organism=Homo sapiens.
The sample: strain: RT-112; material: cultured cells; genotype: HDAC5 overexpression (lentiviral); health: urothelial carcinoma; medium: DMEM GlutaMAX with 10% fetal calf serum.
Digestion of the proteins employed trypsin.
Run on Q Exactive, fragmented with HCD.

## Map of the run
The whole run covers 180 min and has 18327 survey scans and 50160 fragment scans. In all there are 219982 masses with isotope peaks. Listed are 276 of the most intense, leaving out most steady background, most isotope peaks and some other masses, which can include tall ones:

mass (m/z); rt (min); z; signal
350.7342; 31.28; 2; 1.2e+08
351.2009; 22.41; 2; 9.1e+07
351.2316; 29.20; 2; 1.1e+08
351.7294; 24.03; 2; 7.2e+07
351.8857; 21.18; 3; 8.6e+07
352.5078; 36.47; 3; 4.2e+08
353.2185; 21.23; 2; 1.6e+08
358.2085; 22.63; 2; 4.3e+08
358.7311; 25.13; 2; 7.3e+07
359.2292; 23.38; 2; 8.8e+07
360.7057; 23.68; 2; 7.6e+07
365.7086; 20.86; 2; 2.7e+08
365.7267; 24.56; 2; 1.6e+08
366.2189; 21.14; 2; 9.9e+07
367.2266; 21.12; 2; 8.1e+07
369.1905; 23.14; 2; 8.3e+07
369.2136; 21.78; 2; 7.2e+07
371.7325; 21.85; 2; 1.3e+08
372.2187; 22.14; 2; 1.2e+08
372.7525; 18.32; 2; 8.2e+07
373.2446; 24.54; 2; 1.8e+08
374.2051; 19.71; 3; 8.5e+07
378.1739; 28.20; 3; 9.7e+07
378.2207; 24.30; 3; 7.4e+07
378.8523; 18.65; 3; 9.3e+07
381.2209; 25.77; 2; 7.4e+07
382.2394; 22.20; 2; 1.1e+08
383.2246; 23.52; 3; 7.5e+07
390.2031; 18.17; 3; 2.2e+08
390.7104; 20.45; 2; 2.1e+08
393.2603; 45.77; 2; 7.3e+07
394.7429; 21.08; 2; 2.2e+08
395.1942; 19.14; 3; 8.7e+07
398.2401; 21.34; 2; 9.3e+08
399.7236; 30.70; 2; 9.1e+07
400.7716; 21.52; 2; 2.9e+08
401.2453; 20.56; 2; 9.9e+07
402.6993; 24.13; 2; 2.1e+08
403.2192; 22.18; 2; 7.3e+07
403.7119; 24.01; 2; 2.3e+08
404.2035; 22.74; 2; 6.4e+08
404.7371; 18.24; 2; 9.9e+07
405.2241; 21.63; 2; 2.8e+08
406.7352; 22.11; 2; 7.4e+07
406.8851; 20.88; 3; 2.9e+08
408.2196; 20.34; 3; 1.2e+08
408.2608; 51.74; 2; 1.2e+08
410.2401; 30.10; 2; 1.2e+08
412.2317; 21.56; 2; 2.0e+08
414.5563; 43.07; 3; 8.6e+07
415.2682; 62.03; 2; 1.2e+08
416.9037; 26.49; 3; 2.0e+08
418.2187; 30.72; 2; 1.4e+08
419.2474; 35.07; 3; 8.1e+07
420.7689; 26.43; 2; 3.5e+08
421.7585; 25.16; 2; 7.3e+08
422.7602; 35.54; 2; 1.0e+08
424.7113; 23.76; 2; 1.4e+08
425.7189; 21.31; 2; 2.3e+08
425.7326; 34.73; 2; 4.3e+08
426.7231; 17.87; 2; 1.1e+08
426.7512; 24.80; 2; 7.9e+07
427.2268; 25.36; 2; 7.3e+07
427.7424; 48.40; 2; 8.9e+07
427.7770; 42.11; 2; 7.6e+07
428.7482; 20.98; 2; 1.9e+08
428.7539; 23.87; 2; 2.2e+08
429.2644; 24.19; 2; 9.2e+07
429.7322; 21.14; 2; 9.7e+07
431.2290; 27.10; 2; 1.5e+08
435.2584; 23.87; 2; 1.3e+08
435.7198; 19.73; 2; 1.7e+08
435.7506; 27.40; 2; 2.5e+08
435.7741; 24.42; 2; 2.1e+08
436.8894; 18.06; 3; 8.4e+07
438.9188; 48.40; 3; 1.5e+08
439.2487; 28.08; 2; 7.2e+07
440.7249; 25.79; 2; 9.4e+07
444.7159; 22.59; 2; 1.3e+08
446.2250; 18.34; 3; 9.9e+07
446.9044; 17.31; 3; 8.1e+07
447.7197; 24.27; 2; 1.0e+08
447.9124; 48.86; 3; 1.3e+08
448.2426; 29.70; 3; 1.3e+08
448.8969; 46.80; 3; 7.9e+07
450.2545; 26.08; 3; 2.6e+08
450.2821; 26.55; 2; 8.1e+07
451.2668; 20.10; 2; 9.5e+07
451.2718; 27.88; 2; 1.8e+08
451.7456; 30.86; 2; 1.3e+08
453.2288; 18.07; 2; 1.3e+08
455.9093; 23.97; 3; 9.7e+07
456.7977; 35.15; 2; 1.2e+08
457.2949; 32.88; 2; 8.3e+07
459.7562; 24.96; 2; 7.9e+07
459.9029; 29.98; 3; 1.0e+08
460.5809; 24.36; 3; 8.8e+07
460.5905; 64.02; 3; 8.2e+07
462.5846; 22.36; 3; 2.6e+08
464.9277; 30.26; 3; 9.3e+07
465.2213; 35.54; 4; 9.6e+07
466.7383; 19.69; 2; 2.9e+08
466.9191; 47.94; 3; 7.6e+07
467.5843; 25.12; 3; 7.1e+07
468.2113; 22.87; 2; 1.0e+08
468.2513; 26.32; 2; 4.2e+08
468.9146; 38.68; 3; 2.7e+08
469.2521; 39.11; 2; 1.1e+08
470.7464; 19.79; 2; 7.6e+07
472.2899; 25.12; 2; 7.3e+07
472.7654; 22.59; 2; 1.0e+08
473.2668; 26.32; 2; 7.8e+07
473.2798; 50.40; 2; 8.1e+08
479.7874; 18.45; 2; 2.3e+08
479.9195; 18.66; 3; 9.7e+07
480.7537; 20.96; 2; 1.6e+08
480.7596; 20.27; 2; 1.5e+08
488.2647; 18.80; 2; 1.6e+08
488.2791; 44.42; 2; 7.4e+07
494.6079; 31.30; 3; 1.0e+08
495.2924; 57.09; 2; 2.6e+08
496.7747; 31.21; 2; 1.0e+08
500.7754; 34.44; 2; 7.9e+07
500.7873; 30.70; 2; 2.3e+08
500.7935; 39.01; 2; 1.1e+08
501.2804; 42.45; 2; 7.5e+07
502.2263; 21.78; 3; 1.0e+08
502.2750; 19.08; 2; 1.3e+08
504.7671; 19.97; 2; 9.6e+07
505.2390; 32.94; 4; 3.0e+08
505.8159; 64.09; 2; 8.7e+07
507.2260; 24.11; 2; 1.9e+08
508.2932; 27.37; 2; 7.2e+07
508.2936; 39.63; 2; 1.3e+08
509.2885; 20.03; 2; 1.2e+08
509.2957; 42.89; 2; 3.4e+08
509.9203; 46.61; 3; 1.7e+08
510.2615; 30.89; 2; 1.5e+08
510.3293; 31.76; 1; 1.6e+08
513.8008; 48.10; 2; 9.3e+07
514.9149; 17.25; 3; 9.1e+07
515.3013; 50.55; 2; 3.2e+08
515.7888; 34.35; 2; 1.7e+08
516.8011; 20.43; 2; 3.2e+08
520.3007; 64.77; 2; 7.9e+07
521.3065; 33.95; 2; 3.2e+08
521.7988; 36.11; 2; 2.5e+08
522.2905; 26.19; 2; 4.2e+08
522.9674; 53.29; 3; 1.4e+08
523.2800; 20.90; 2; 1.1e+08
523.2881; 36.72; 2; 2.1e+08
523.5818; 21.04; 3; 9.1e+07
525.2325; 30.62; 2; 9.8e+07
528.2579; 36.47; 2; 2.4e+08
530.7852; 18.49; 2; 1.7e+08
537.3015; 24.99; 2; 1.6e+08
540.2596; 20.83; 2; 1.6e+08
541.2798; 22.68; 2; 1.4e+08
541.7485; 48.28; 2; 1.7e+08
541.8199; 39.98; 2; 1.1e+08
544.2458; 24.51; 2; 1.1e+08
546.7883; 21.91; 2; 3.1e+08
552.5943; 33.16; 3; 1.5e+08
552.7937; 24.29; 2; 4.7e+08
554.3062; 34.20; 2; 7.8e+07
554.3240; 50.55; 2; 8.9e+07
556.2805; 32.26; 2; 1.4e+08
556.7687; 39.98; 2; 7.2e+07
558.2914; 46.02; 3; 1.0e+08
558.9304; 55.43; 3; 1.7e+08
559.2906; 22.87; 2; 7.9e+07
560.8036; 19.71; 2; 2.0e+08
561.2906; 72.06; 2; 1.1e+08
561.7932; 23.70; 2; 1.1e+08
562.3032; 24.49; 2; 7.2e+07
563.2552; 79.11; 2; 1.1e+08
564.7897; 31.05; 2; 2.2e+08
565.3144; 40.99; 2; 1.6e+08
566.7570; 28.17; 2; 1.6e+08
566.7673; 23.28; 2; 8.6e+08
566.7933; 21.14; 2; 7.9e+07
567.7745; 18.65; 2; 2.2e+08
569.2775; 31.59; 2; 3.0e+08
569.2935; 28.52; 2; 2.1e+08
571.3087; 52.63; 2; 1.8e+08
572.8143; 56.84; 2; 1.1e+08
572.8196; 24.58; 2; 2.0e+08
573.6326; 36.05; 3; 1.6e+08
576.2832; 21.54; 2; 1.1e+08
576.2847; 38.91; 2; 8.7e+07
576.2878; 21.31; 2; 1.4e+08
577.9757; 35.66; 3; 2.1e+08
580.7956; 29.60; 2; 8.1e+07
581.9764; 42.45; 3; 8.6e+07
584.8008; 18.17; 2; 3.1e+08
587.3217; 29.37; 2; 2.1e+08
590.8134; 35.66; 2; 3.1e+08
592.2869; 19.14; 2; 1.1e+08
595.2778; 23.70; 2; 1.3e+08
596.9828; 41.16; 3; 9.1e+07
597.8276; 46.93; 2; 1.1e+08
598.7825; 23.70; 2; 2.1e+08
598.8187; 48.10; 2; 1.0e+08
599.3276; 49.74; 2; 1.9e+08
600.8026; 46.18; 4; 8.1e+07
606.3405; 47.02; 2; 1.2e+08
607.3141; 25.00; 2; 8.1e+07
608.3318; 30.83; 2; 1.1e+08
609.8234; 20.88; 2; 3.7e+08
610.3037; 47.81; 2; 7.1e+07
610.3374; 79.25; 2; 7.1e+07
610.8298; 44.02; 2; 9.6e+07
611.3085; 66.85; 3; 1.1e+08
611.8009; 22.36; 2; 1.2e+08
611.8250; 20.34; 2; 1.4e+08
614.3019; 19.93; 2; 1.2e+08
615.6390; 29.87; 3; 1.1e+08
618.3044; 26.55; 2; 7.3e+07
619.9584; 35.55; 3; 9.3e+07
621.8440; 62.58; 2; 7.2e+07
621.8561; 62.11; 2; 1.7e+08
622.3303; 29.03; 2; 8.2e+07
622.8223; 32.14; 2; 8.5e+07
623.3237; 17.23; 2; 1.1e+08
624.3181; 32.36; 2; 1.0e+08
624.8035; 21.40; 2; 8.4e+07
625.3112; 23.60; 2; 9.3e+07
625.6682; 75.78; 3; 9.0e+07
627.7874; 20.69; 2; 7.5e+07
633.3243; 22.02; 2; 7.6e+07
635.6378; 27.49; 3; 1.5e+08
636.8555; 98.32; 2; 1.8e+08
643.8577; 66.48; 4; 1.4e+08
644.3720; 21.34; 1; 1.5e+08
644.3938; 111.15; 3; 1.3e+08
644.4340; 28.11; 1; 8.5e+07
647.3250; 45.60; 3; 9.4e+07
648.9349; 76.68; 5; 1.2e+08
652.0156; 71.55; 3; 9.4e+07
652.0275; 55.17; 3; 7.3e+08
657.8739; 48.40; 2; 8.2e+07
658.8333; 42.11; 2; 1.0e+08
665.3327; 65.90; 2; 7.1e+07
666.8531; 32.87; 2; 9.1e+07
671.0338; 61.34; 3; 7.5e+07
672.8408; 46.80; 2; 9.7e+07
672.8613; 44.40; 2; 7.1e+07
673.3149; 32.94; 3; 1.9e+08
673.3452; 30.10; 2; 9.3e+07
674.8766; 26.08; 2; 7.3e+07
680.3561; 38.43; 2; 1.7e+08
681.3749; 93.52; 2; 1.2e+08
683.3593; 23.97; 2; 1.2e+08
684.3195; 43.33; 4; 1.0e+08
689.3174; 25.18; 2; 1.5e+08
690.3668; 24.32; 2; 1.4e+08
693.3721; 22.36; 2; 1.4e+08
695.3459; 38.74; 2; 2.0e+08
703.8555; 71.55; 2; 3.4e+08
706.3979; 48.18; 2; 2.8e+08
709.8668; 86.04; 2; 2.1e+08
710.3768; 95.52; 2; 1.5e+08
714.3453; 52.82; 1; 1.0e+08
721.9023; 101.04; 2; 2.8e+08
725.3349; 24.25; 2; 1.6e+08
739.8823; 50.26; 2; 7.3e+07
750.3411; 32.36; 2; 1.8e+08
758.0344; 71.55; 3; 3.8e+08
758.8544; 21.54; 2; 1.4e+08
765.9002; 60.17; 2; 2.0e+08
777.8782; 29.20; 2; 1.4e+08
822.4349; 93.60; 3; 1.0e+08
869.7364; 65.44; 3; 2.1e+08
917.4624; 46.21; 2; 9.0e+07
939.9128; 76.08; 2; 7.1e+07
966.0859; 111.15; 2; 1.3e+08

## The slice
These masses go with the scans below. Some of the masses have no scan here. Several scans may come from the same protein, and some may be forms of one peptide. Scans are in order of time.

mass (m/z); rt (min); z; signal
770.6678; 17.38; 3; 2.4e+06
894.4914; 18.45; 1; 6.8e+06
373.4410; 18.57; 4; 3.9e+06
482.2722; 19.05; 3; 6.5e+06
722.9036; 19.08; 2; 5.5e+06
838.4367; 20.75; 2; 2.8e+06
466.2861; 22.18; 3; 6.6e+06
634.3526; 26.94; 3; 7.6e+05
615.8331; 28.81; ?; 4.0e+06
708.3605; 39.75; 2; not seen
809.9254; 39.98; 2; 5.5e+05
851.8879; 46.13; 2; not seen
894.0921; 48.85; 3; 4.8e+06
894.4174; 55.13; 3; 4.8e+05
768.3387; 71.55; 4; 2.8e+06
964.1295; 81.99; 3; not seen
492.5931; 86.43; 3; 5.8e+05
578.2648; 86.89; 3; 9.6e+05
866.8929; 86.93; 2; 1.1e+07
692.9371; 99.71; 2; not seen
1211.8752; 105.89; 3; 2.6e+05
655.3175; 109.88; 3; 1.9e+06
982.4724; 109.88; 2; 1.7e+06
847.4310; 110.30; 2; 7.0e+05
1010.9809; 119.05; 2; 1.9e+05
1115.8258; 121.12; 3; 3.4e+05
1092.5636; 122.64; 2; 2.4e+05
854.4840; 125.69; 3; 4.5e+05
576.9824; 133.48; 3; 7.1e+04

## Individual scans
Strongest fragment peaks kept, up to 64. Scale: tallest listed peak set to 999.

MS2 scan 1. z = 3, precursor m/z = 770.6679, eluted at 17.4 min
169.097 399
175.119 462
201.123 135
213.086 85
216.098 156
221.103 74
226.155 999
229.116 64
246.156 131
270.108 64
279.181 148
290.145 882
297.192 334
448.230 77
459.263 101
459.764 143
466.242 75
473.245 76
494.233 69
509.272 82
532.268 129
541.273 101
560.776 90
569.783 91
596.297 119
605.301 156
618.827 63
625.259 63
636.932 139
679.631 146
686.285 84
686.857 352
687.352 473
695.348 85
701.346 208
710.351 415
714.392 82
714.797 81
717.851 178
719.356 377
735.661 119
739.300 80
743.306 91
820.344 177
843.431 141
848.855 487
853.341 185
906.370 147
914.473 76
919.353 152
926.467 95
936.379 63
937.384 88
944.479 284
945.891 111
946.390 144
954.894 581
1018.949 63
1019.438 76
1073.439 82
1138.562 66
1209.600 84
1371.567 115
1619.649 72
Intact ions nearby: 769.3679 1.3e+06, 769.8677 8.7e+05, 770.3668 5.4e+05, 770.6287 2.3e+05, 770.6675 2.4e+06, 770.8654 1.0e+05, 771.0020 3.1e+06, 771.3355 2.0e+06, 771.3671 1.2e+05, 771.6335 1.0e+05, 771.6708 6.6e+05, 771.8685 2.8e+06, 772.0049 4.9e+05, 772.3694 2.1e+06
Ranked matches: none found

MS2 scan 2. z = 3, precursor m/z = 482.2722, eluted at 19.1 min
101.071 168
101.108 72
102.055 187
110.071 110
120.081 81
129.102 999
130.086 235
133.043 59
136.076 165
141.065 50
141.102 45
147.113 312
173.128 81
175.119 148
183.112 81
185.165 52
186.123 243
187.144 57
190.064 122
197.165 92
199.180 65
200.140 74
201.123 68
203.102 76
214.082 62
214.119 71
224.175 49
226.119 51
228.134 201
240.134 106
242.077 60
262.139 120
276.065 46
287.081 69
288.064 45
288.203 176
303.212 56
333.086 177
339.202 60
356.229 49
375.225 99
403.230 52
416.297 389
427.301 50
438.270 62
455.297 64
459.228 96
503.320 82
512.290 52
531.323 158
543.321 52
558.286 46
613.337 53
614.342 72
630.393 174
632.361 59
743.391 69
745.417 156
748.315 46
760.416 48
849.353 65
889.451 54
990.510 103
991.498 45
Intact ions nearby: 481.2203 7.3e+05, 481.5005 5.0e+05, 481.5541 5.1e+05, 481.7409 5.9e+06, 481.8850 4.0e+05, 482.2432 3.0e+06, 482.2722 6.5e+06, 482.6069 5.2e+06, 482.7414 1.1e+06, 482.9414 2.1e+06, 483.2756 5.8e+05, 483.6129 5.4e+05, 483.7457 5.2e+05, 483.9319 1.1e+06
Ranked matches:
* KLNVTEQEKIDK	99%
Fragment assignments:
101.071  imm(Q)
101.108  a1
102.055  imm(E)
129.102  y1-H2O
130.086  y1-NH3
147.113  y1
224.175  b2-H2O
262.139  y2
339.202  b3-NH3
356.229  b3
375.225  y3
427.301  a4
438.270  b4-NH3
455.297  b4
503.320  y4
632.361  y5
743.391  y6-NH3
760.416  y6
990.510  y8

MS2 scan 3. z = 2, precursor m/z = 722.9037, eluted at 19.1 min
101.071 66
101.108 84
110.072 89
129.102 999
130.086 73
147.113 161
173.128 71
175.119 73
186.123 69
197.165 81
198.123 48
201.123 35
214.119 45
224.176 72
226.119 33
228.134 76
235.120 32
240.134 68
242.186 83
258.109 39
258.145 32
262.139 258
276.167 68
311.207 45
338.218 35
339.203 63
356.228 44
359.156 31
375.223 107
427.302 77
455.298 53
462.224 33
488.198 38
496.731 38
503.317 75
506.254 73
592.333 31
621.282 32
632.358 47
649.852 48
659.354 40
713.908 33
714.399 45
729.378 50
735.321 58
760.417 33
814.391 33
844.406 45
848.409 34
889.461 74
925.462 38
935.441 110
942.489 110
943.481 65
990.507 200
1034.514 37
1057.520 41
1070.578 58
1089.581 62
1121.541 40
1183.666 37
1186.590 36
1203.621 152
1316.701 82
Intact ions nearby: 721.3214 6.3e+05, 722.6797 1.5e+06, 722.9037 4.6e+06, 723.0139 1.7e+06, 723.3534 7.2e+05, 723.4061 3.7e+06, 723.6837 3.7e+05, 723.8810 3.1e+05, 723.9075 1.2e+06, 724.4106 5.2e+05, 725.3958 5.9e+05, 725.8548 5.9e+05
The same neutral mass as scan 2, in a different charge state and at about the same time. Recurring here: that scan's b4, y1, y2, y3, y4, y5, y6 and y8.
Ranked matches:
* KLNVTEQEKIDK	99%
Fragment assignments:
101.071  imm(Q)
101.108  a1
129.102  y1-H2O
130.086  y1-NH3
147.113  y1
173.128  int VT-CO
186.123  int NV-CO
201.123  int VT
214.119  int NV
224.176  b2-H2O
228.134  int LN
240.134  int EK-H2O
242.186  b2
258.109  int EQ
258.145  int EK
262.139  y2
338.218  b3-H2O
339.203  b3-NH3
356.228  b3
359.156  int TEQ
375.223  y3
427.302  a4
455.298  b4
488.198  int TEQE
503.317  y4
592.333  b10++
632.358  y5
649.852  b11++
760.417  y6
889.461  y7
925.462  b8-NH3
942.489  b8
990.507  y8
1070.578  b9
1089.581  y9
1183.666  b10
1186.590  y10-NH3
1203.621  y10
1316.701  y11

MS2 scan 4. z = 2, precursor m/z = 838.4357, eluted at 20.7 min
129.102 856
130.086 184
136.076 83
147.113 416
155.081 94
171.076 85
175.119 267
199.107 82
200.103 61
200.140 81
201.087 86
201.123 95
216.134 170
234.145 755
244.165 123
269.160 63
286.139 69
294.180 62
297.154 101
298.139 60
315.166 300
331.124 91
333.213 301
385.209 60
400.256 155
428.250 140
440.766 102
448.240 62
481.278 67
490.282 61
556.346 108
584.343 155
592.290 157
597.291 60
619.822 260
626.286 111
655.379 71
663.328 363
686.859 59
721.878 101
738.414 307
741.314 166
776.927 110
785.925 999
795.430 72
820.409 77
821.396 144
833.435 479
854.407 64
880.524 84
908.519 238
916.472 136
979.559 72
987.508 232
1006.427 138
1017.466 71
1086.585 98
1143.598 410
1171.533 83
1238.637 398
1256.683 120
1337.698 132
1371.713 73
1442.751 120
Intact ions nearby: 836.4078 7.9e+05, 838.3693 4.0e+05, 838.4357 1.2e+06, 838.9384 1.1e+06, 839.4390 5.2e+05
Ranked matches: no confident match

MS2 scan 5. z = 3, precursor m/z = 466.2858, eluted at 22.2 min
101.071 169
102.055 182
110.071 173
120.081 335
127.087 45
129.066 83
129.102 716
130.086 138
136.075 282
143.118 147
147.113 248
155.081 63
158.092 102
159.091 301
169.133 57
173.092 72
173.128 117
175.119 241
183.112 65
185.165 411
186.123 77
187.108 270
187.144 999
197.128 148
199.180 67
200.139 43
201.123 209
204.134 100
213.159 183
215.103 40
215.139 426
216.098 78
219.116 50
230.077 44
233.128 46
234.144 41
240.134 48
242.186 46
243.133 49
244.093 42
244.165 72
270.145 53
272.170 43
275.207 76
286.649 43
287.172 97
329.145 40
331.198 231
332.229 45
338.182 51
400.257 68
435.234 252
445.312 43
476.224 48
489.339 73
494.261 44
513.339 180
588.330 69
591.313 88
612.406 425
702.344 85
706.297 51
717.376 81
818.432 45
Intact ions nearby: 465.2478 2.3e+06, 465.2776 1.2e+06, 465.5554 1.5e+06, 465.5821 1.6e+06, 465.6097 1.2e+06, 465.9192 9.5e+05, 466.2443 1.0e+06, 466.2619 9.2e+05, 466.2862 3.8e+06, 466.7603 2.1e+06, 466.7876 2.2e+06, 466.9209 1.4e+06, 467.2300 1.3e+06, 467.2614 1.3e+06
Ranked matches:
* KKAILTAVHM[+15.9949]IR	90%
Fragment assignments:
110.071  imm(H)
129.102  b2++
158.092  y1-NH3
175.119  y1
286.649  y4++
435.234  y3

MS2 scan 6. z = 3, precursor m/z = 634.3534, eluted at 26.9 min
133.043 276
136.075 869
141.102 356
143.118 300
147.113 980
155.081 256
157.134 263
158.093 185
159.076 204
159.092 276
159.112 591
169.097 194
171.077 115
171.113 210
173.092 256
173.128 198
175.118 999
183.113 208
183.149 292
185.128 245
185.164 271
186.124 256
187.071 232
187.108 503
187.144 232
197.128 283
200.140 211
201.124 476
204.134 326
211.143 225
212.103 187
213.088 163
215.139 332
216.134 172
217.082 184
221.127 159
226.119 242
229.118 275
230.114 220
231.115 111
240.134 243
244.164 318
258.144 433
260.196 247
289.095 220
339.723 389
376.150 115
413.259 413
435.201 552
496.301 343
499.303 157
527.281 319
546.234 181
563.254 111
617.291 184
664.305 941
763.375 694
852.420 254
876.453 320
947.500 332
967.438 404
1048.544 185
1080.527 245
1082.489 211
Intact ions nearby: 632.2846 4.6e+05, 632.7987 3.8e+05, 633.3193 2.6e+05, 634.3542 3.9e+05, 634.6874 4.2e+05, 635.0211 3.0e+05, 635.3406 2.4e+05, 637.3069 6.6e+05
Ranked matches:
* RPNKPLFTALVTQC[+57.0215]QK	99%
Fragment assignments:
133.043  imm(C(cam))
147.113  y1
258.144  y2-NH3
435.201  y3
496.301  b4
546.234  y4-NH3
563.254  y4
664.305  y5
763.375  y6
876.453  y7
947.500  y8
1048.544  y9

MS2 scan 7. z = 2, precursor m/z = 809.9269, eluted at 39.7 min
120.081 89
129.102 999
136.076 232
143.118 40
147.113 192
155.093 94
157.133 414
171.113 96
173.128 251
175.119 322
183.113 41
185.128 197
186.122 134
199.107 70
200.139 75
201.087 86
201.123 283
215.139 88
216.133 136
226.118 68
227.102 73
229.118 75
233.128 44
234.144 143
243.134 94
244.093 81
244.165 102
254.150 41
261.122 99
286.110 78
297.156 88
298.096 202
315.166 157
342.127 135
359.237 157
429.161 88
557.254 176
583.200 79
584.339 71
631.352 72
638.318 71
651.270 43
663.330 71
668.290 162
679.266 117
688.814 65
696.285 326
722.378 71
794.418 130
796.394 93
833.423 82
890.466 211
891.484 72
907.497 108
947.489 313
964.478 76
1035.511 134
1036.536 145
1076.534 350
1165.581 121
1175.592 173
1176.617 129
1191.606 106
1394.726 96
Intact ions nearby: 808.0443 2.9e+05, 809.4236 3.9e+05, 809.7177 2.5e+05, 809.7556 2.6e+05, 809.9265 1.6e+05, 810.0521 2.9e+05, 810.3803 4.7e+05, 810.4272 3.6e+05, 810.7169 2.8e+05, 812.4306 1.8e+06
Ranked matches:
* KADIGVAMGIAGSDVSK	90%
Fragment assignments:
129.102  y1-H2O
147.113  y1
183.113  b2-NH3
200.139  b2
216.133  y2-H2O
234.144  y2
297.156  b3-H2O
315.166  b3
584.339  b6
663.330  y7
964.478  y10
1035.511  y11
1191.606  y13
Likely interfering peptide: ALSSEGKPYVTKEELYQNLTR/3 at m/z 809.42, with y1 175.119, b2 185.128, y5 631.352, y6 794.418, y7 907.497, y8 1036.536, y9 1165.581, y11 1394.726

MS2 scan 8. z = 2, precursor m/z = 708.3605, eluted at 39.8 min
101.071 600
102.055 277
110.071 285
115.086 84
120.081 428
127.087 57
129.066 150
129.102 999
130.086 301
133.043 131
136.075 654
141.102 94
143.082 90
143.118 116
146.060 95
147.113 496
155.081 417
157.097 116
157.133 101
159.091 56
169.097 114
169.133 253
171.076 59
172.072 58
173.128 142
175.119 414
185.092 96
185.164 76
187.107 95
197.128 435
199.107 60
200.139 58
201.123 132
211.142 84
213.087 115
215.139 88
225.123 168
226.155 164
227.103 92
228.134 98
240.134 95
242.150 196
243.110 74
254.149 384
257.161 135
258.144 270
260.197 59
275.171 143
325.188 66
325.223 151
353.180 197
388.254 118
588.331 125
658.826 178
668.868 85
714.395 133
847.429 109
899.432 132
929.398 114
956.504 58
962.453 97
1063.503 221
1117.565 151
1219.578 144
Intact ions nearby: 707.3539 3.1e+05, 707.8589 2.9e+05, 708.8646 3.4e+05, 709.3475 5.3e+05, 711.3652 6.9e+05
Ranked matches:
* VPGVTDC[+57.0215]VAEIQK	99%
Fragment assignments:
101.071  imm(Q)
102.055  imm(E)
129.102  y1-H2O
130.086  y1-NH3
133.043  imm(C(cam))
147.113  y1
169.133  a2
197.128  b2
226.155  a3
254.149  b3
257.161  y2-H2O
258.144  y2-NH3
275.171  y2
388.254  y3
588.331  y5
658.826  y12++
847.429  y7
899.432  b9
962.453  y8
1063.503  y9
1219.578  y11

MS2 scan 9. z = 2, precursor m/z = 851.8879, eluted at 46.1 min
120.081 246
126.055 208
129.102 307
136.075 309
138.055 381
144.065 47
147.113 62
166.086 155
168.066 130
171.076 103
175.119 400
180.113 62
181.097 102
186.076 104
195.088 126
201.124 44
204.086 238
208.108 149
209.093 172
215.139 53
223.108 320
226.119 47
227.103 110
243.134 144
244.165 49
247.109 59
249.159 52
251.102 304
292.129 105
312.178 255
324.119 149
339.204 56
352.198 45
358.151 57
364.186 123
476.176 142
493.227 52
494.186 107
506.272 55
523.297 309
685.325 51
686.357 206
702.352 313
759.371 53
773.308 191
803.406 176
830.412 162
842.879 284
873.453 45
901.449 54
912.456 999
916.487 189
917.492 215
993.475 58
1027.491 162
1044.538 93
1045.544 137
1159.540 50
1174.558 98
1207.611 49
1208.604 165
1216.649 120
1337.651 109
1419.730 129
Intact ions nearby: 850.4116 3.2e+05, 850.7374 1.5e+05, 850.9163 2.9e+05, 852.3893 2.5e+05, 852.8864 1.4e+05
Ranked matches:
* QPDSTFDPEYPGPPR	99%
Fragment assignments:
120.081  imm(F)
136.075  imm(Y)
175.119  y1
208.108  b2-H2O
209.093  b2-NH3
226.119  b2
324.119  b3-NH3
352.198  y3-NH3
506.272  y5-NH3
523.297  y5
686.357  y6
773.308  b7-H2O
842.879  parent-H2O++
912.456  y8
1027.491  y9
1174.558  y10
Likely interfering peptide: SYIEYQLTPTNTNR/2 at m/z 850.42, with b2 251.102, b3 364.186, b4 493.227, y6 702.352, y8 916.487, y9 1044.538, y10 1207.611

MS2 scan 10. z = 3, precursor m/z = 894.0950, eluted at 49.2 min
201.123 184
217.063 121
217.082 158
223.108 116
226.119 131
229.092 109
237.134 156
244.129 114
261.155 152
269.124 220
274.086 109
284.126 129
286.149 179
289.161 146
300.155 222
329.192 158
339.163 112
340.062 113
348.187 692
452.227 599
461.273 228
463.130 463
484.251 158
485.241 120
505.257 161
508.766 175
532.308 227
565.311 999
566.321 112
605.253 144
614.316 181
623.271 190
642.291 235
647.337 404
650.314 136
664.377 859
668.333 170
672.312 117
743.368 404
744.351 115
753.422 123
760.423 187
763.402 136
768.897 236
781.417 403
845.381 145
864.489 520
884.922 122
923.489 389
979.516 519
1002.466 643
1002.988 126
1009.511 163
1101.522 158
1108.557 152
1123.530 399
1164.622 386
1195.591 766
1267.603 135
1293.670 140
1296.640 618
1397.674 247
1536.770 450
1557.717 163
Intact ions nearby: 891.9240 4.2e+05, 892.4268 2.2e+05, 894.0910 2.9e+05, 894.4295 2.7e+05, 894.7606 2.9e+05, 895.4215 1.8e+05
Ranked matches:
* ERPTPSLNNNC[+57.0215]TTSEDSLVLYNR	99%
Fragment assignments:
201.123  int SL
217.082  int SE
229.092  int NN
269.124  b2-NH3
286.149  b2
289.161  y2
452.227  y3
484.251  b4
505.257  b9++
565.311  y4
642.291  b11++
650.314  b6-H2O
664.377  y5
668.333  b6
753.422  a7
760.423  y6-NH3
763.402  b7-H2O
781.417  b7
864.489  y7
979.516  y8
1009.511  b9
1108.557  y9
1123.530  b10
1195.591  y10
1267.603  y22-NH3++
1296.640  y11
1397.674  y12
1557.717  y13

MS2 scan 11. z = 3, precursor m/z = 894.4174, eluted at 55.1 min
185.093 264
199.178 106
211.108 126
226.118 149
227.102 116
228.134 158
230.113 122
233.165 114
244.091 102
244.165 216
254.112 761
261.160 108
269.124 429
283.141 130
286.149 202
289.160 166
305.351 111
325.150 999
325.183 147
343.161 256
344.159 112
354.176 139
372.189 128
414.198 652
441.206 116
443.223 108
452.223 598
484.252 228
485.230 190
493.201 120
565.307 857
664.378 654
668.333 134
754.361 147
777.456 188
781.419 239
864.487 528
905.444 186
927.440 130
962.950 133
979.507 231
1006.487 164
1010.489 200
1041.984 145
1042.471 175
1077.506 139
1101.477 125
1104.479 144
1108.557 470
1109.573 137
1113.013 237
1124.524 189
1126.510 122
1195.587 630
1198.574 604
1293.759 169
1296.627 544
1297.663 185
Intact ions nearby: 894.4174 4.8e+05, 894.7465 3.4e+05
Against scan 10, this peptide measures about 0.97 Da heavier. The peaks in common include that scan's y3, y4, y5, y7, y8, y9, y10 and y11. Moved by the same mass: scan 10's b9 to 1010.489.
Ranked matches:
* ERPTPSLNN[+0.9840]NC[+57.0215]TTSEDSLVLYNR	60%
* ERPTPSLN[+0.9840]NNC[+57.0215]TTSEDSLVLYNR	30%
* ERPTPSLNNN[+0.9840]C[+57.0215]TTSEDSLVLYNR	5%
Localization is not certain.
Fragment assignments for the leading candidate:
185.093  int PS
228.134  int LN
269.124  b2-NH3
286.149  b2
289.160  y2
343.161  int LNN[+0.9840]
452.223  y3
484.252  b4
565.307  y4
664.378  y5
668.333  b6
777.456  y6
781.419  b7
864.487  y7
979.507  y8
1010.489  b9
1041.984  y18-H2O++
1042.471  y18-NH3++
1108.557  y9
1124.524  b10
1195.587  y10
1296.627  y11

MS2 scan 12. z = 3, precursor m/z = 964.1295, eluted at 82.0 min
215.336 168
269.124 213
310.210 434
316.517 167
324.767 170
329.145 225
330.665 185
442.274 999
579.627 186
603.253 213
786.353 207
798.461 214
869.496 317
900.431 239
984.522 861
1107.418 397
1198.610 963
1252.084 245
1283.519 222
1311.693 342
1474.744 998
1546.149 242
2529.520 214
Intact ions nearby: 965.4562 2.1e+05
Ranked matches:
* GSGDPSSSSSSGNPLVYLDVDANGK[+57.0215]PLGR	40%
Fragment assignments:
269.124  int GNP
310.210  int PLV
442.274  y4
798.461  y7
869.496  y8
984.522  y9
1107.418  b13
1198.610  y11
1311.693  y12
1474.744  y13

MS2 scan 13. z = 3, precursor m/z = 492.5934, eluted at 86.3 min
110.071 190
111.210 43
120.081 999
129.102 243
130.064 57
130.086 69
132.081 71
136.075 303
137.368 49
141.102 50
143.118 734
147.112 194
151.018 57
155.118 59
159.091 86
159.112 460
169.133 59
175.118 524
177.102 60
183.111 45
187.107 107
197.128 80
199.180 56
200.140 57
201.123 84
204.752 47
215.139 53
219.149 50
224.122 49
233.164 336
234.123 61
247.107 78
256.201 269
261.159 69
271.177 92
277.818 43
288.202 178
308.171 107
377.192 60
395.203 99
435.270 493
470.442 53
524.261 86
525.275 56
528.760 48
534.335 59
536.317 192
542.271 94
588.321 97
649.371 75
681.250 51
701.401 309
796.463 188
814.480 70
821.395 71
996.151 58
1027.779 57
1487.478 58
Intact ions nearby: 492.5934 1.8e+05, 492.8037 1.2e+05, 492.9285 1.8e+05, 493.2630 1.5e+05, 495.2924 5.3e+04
Ranked matches:
* [+57.0215]-LHSFLGDDVFLR	70%
Fragment assignments:
110.071  imm(H)
120.081  imm(F)
143.118  a1
175.118  y1
233.164  int FL-CO
261.159  int FL
271.177  y2-NH3
288.202  y2
308.171  b2
377.192  b3-H2O
395.203  b3
435.270  y3
524.261  b4-H2O
534.335  y4
542.271  b4
649.371  y5

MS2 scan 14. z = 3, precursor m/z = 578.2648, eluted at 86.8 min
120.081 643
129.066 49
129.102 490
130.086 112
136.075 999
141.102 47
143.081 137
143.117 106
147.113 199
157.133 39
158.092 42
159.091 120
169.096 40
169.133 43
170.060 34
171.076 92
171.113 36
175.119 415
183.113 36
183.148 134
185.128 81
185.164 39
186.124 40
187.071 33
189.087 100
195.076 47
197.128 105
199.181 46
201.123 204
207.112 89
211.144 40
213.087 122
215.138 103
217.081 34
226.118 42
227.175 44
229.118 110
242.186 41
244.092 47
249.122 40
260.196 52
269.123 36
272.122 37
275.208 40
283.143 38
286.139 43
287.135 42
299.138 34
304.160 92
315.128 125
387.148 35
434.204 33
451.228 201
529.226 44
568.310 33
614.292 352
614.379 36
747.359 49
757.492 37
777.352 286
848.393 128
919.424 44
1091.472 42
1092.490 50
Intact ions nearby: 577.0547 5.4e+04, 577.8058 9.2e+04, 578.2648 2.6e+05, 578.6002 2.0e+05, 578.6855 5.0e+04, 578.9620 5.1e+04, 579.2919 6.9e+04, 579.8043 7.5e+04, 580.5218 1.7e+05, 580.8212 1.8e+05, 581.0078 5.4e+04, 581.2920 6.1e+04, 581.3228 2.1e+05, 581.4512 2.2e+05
Ranked matches:
* AAGDVDIGDAAYYFER	99%
Fragment assignments:
120.081  imm(F)
129.066  int AG
136.075  imm(Y)
143.081  b2
143.117  int IG-CO
158.092  y1-NH3
171.113  int IG
175.119  y1
187.071  int DA
201.123  int DI-CO
226.118  y3++
229.118  int DI
244.092  int AGD
272.122  int GDV
286.139  int DIG
287.135  y2-NH3
299.138  y4-NH3++
304.160  y2
315.128  b4
387.148  int GDVD
434.204  y3-NH3
451.228  y3
529.226  b6
614.292  y4
777.352  y5
848.393  y6
919.424  y7
1091.472  y9

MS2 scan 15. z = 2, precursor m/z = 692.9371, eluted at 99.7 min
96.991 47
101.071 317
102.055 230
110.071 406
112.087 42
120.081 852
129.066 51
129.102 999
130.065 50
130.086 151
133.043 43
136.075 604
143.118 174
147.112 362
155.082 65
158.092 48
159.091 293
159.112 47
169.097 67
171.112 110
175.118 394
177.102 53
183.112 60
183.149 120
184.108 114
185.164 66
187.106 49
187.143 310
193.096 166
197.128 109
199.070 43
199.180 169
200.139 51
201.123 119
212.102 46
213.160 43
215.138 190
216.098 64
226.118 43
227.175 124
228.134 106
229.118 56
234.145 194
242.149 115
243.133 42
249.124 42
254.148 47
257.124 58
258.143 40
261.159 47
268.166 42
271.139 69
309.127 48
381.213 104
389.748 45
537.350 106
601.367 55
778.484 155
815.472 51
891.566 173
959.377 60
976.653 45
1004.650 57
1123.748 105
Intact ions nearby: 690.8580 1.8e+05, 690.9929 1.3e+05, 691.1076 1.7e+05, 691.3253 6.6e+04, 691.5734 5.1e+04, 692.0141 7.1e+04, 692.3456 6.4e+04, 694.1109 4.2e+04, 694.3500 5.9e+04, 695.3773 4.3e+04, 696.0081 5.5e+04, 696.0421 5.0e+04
Ranked matches:
* [+57.0215]-RPLILQLIFSK	50%
Fragment assignments:
101.071  imm(Q)
112.087  imm(R-NH3)
120.081  imm(F)
129.102  y1-H2O
130.086  y1-NH3
147.112  y1
234.145  y2
381.213  y3
389.748  b6++
537.350  b4
778.484  b6
891.566  b7
1004.650  b8

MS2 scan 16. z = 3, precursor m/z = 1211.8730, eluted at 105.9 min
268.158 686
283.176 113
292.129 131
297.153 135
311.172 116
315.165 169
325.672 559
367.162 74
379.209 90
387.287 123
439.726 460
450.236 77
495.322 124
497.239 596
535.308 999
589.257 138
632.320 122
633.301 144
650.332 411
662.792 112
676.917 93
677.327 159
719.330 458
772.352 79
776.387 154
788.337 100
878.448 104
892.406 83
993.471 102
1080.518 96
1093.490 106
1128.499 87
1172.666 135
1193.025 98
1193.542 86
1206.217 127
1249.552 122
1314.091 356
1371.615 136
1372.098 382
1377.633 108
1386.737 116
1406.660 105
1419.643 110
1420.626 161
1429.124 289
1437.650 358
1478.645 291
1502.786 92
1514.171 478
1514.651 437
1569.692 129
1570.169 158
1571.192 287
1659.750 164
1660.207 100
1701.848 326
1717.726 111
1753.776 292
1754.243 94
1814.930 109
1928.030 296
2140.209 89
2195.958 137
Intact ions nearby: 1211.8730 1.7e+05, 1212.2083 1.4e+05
Ranked matches:
* KADYQAVDDEIEANLEEFDISEDDIDDGFRR isolated at M+1	90%
Fragment assignments:
268.158  y4++
292.129  int YQ
297.153  b3-H2O
315.165  b3
325.672  y5++
439.726  y7++
497.239  y8++
535.308  y4
589.257  b5-NH3
632.320  y5-H2O
633.301  y5-NH3
650.332  y5
662.792  y11++
677.327  b6
719.330  y12++
776.387  b7
878.448  y7
993.471  y8
1128.499  y19++
1193.025  y20++
1249.552  y21++
1314.091  y22++
1371.615  y23++
1377.633  b12
1419.643  y12-H2O
1420.626  y12-NH3
1429.124  y24++
1437.650  y12
1478.645  y25++
1514.171  y26++
1569.692  y27-NH3++
1659.750  y28++
2195.958  b19

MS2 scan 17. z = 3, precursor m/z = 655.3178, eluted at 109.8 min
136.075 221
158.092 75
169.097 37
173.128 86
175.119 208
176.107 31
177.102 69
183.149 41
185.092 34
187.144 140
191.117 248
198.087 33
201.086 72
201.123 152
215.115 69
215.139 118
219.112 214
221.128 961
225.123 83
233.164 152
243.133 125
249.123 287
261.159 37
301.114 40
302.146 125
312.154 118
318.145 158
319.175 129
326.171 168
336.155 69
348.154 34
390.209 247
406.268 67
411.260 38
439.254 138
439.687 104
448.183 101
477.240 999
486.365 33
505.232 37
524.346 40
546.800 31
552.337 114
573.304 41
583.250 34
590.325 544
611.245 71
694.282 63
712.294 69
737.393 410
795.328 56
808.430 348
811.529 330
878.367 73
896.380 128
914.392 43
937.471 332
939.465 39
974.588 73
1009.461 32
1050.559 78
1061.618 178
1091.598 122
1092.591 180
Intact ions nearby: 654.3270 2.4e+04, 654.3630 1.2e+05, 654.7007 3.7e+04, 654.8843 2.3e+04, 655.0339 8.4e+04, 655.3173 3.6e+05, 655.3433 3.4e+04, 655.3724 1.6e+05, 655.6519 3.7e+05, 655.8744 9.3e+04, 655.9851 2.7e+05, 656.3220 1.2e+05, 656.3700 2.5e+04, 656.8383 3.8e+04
Ranked matches:
* FAGGDYTTTIEAFISASGR	99%
Fragment assignments:
136.075  imm(Y)
158.092  y1-NH3
173.128  int IS-CO
175.119  y1
187.144  int TI-CO
191.117  a2
201.086  int EA
201.123  int IS
215.115  y2-NH3
215.139  int TI
219.112  b2
225.123  int IE-H2O
233.164  int FI-CO
243.133  int IE
261.159  int FI
301.114  int AGGD
302.146  y3-NH3
319.175  y3
348.154  int EAF
390.209  y4
448.183  b5
477.240  y5
573.304  y6-NH3
583.250  a6
590.325  y6
611.245  b6
694.282  b7-H2O
712.294  b7
737.393  y7
795.328  b8-H2O
808.430  y8
896.380  b9-H2O
914.392  b9
937.471  y9
1009.461  b10-H2O
1050.559  y10

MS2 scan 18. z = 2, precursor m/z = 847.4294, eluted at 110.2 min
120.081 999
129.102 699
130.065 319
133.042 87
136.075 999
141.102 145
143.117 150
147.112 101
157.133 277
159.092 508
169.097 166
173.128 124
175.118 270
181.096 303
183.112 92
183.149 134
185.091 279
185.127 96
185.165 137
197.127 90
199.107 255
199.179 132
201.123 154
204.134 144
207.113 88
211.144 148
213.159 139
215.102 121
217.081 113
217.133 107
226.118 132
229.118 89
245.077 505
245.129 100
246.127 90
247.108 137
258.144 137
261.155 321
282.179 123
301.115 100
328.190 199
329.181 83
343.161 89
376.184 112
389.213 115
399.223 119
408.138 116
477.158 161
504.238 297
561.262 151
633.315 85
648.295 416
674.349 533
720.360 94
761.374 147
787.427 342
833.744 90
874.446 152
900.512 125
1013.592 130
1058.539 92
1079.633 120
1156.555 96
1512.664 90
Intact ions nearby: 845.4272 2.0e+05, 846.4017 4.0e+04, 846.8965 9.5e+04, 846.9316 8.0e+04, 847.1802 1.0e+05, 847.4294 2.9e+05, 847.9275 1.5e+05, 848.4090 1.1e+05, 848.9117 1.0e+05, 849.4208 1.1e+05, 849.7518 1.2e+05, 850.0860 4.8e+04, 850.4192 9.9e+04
Ranked matches:
* DEYC[+57.0215]ILILGLDNAGK	99%
Fragment assignments:
129.102  y1-H2O
133.042  imm(C(cam))
136.075  imm(Y)
147.112  y1
204.134  y2
217.081  a2
245.077  b2
258.144  y3-NH3
301.115  int DNA
343.161  int LDN
389.213  y4
399.223  int LGLD
408.138  b3
504.238  y5
674.349  y7
787.427  y8
900.512  y9
1013.592  y10

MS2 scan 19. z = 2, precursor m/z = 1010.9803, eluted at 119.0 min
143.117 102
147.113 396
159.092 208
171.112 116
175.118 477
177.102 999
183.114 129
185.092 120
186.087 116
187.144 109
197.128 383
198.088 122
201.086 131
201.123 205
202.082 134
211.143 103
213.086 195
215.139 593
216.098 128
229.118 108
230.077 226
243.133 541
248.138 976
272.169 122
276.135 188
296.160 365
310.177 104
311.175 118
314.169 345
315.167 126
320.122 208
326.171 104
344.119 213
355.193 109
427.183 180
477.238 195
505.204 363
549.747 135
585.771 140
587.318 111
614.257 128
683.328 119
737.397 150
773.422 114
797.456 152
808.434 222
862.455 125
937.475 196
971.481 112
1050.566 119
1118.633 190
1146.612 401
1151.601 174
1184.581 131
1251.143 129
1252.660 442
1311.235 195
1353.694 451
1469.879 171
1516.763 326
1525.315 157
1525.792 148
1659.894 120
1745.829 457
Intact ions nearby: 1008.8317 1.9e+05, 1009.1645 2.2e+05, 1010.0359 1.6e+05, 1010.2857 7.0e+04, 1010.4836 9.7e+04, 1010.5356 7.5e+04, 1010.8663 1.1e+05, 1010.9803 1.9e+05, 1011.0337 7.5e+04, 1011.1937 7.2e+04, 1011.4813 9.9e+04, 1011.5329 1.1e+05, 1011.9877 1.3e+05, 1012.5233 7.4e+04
Compared with scan 17, this peptide measures about 57.01 Da heavier. Recurring here: scan 17's y1, y5, y7, y8, y9 and y10. Moved by the same mass: that scan's b2 to 276.135, b5 to 505.204.
Ranked matches:
* [+57.0215]-FAGGDYTTTIEAFISASGR	70%
Fragment assignments:
175.118  y1
177.102  a1
186.087  int AGG
198.088  int ASG-H2O
216.098  int ASG
230.077  int GGD
248.138  a2
276.135  b2
296.160  int IEA-H2O
314.169  int IEA
477.238  y5
505.204  b5
737.397  y7
808.434  y8
937.475  y9
1050.566  y10
1151.601  y11
1252.660  y12
1353.694  y13
1516.763  y14
1745.829  y17

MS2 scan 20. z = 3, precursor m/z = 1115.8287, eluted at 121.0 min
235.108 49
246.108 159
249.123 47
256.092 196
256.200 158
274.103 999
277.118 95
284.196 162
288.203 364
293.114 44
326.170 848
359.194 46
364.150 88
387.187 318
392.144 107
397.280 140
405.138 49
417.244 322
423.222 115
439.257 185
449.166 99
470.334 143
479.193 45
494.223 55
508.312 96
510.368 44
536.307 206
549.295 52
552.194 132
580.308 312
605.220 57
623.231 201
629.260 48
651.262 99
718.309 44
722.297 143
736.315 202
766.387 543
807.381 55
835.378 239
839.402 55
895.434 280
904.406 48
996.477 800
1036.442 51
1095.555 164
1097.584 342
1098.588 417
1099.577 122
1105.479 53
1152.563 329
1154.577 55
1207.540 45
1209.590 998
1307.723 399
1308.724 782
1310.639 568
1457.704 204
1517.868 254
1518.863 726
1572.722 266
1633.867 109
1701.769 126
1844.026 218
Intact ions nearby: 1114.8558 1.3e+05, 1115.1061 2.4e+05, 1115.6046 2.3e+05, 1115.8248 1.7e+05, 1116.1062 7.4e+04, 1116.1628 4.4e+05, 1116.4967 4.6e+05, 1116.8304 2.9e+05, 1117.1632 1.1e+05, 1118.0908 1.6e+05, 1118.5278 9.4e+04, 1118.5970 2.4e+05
Ranked matches:
* VN[+0.9840]GSYEALSGGSTSEGFEDFTGGVTEWYELR	90%
Fragment assignments:
246.108  int GST
249.123  int FT
256.092  int SEG-H2O
274.103  int SEG
277.118  int FE
288.203  y2
293.114  int YE
364.150  int YEA
387.187  int GVTE
392.144  int FED
417.244  y3
449.166  int GFED
479.193  int EWY
580.308  y4
651.262  b6
722.297  b7
766.387  y5
835.378  b8
895.434  y6
904.406  b9-H2O
996.477  y7
1095.555  y8
1105.479  b12-H2O
1152.563  y9
1209.590  y10
1310.639  y11
1457.704  y12
1572.722  y13
1701.769  y14

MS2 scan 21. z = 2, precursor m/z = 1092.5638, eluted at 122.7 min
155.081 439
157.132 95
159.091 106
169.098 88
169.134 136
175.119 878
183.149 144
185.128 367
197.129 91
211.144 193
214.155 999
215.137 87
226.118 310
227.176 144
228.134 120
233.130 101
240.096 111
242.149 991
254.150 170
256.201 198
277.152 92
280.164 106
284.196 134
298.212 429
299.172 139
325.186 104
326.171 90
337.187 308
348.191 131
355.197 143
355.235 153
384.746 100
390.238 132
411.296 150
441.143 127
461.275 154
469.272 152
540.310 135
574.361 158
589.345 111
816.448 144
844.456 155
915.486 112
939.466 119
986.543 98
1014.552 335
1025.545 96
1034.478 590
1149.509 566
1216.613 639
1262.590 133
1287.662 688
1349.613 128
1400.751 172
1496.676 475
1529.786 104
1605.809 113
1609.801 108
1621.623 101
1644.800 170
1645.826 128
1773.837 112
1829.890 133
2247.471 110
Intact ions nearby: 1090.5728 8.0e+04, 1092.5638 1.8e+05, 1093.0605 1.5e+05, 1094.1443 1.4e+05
Ranked matches:
* [+57.0215]-ALINADELASDVAGAEALLDR	70%
Fragment assignments:
157.132  int LA-CO
175.119  y1
185.128  int LA
214.155  a2
227.176  int LI
228.134  int IN
242.149  b2
298.212  int ALL
299.172  int INA
355.235  b3
469.272  b4
540.310  b5
844.456  y8
915.486  y9
1014.552  y10
1216.613  y12
1287.662  y13
1400.751  y14
1529.786  y15
1644.800  y16
1829.890  y18

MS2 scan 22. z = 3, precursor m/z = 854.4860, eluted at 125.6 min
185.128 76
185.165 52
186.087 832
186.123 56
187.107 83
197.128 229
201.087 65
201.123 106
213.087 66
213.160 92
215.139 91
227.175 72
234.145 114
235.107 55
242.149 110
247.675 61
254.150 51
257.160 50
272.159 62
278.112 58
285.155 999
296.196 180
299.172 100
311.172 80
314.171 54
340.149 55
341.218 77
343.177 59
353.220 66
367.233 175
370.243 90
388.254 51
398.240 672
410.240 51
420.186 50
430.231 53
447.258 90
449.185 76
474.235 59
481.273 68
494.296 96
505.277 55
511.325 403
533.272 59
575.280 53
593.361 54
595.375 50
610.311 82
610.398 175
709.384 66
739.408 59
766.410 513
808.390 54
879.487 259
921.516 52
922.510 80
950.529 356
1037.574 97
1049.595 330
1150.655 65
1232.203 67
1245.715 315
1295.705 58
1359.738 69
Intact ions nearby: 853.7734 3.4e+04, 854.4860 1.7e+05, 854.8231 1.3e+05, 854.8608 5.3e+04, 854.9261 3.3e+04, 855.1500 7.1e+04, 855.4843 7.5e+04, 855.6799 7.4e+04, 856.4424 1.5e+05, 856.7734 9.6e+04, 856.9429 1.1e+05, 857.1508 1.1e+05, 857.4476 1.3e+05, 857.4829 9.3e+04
Ranked matches:
* [+57.0215]-GAVILVSSIAAYNPVVALGVYNVSK	75%
Fragment assignments:
185.128  int IA
185.165  int VI-CO
186.087  b2
187.107  int VS
197.128  int PV
201.123  int SI
213.160  int VI
227.175  int IL
234.145  y2
235.107  int AY
242.149  int ALG
254.150  int SIA-H2O
257.160  a3
272.159  int SIA
278.112  int YN
285.155  b3
296.196  int PVV
311.172  int NPV
341.218  int VALG
367.233  int PVVA
370.243  a4
398.240  b4
410.240  int NPVV
420.186  int AAYN
430.231  y4-NH3
447.258  y4
474.235  int YNPV
511.325  b5
610.311  y5
610.398  b6
709.384  y6
766.410  y7
879.487  y8
950.529  y9
1049.595  y10
1245.715  y12
1359.738  y13

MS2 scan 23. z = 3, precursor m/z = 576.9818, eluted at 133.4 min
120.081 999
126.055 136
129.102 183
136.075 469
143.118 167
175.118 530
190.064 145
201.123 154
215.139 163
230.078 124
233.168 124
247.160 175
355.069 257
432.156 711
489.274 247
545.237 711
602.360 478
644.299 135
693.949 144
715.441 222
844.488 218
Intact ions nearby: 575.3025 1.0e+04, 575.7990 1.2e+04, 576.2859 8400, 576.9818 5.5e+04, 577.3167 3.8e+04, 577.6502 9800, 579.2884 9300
Ranked matches:
* [+57.0215]-C[+57.0215]VDLVIQELINTVR	75%
Fragment assignments:
175.118  y1
190.064  a1
201.123  int TV
432.156  b3
489.274  y4
545.237  b4
602.360  y5
644.299  b5
715.441  y6
844.488  y7

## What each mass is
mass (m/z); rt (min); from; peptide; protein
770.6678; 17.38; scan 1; unknown; -
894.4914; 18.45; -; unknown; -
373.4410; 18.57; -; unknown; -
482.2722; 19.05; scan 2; KLNVTEQEKIDK; ENO1
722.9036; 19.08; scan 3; KLNVTEQEKIDK; ENO1
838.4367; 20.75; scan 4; unknown; -
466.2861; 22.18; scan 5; KKAILTAVHM[+15.9949]IR; AP1G2
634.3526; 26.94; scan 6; RPNKPLFTALVTQC[+57.0215]QK; NAXE
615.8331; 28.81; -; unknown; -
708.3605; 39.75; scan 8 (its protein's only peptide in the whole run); VPGVTDC[+57.0215]VAEIQK; BPTF (rests on one peptide)
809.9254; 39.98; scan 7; KADIGVAMGIAGSDVSK; ATP1A1 (or a close relative)
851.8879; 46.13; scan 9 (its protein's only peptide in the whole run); QPDSTFDPEYPGPPR; PLCD3 (rests on one peptide)
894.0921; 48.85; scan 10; ERPTPSLNNNC[+57.0215]TTSEDSLVLYNR; EPRS1
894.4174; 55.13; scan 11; ERPTPSLNN[+0.9840]NC[+57.0215]TTSEDSLVLYNR (site uncertain); EPRS1
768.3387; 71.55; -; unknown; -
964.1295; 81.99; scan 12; GSGDPSSSSSSGNPLVYLDVDANGK[+57.0215]PLGR (only a guess); PPIF, if the peptide is right
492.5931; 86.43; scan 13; [+57.0215]-LHSFLGDDVFLR (uncertain); PYGL, if the peptide is right
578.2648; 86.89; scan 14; AAGDVDIGDAAYYFER; TACSTD2
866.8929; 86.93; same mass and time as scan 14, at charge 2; AAGDVDIGDAAYYFER; TACSTD2
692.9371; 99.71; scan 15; [+57.0215]-RPLILQLIFSK (only a guess); DNM2, if the peptide is right
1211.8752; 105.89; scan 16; KADYQAVDDEIEANLEEFDISEDDIDDGFRR isolated at M+1; CAPN2
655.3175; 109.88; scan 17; FAGGDYTTTIEAFISASGR; EPRS1
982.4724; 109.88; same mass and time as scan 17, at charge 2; FAGGDYTTTIEAFISASGR; EPRS1
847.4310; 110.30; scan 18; DEYC[+57.0215]ILILGLDNAGK; ARFRP1
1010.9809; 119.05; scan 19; [+57.0215]-FAGGDYTTTIEAFISASGR (uncertain); EPRS1, if the peptide is right
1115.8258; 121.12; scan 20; VN[+0.9840]GSYEALSGGSTSEGFEDFTGGVTEWYELR; CAPN1
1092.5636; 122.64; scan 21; [+57.0215]-ALINADELASDVAGAEALLDR (uncertain); SPTAN1, if the peptide is right
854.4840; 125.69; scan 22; [+57.0215]-GAVILVSSIAAYNPVVALGVYNVSK (uncertain); DHRS2, if the peptide is right
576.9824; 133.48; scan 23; [+57.0215]-C[+57.0215]VDLVIQELINTVR (uncertain); DNM2, if the peptide is right

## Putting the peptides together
- Scans 10, 11 and 17: 2 peptides of Bifunctional glutamate/proline--tRNA ligase (EPRS1, P07814). These scans cover residues 734-756 and 1216-1234 of its 1512 residues. Scan 19 may belong here too.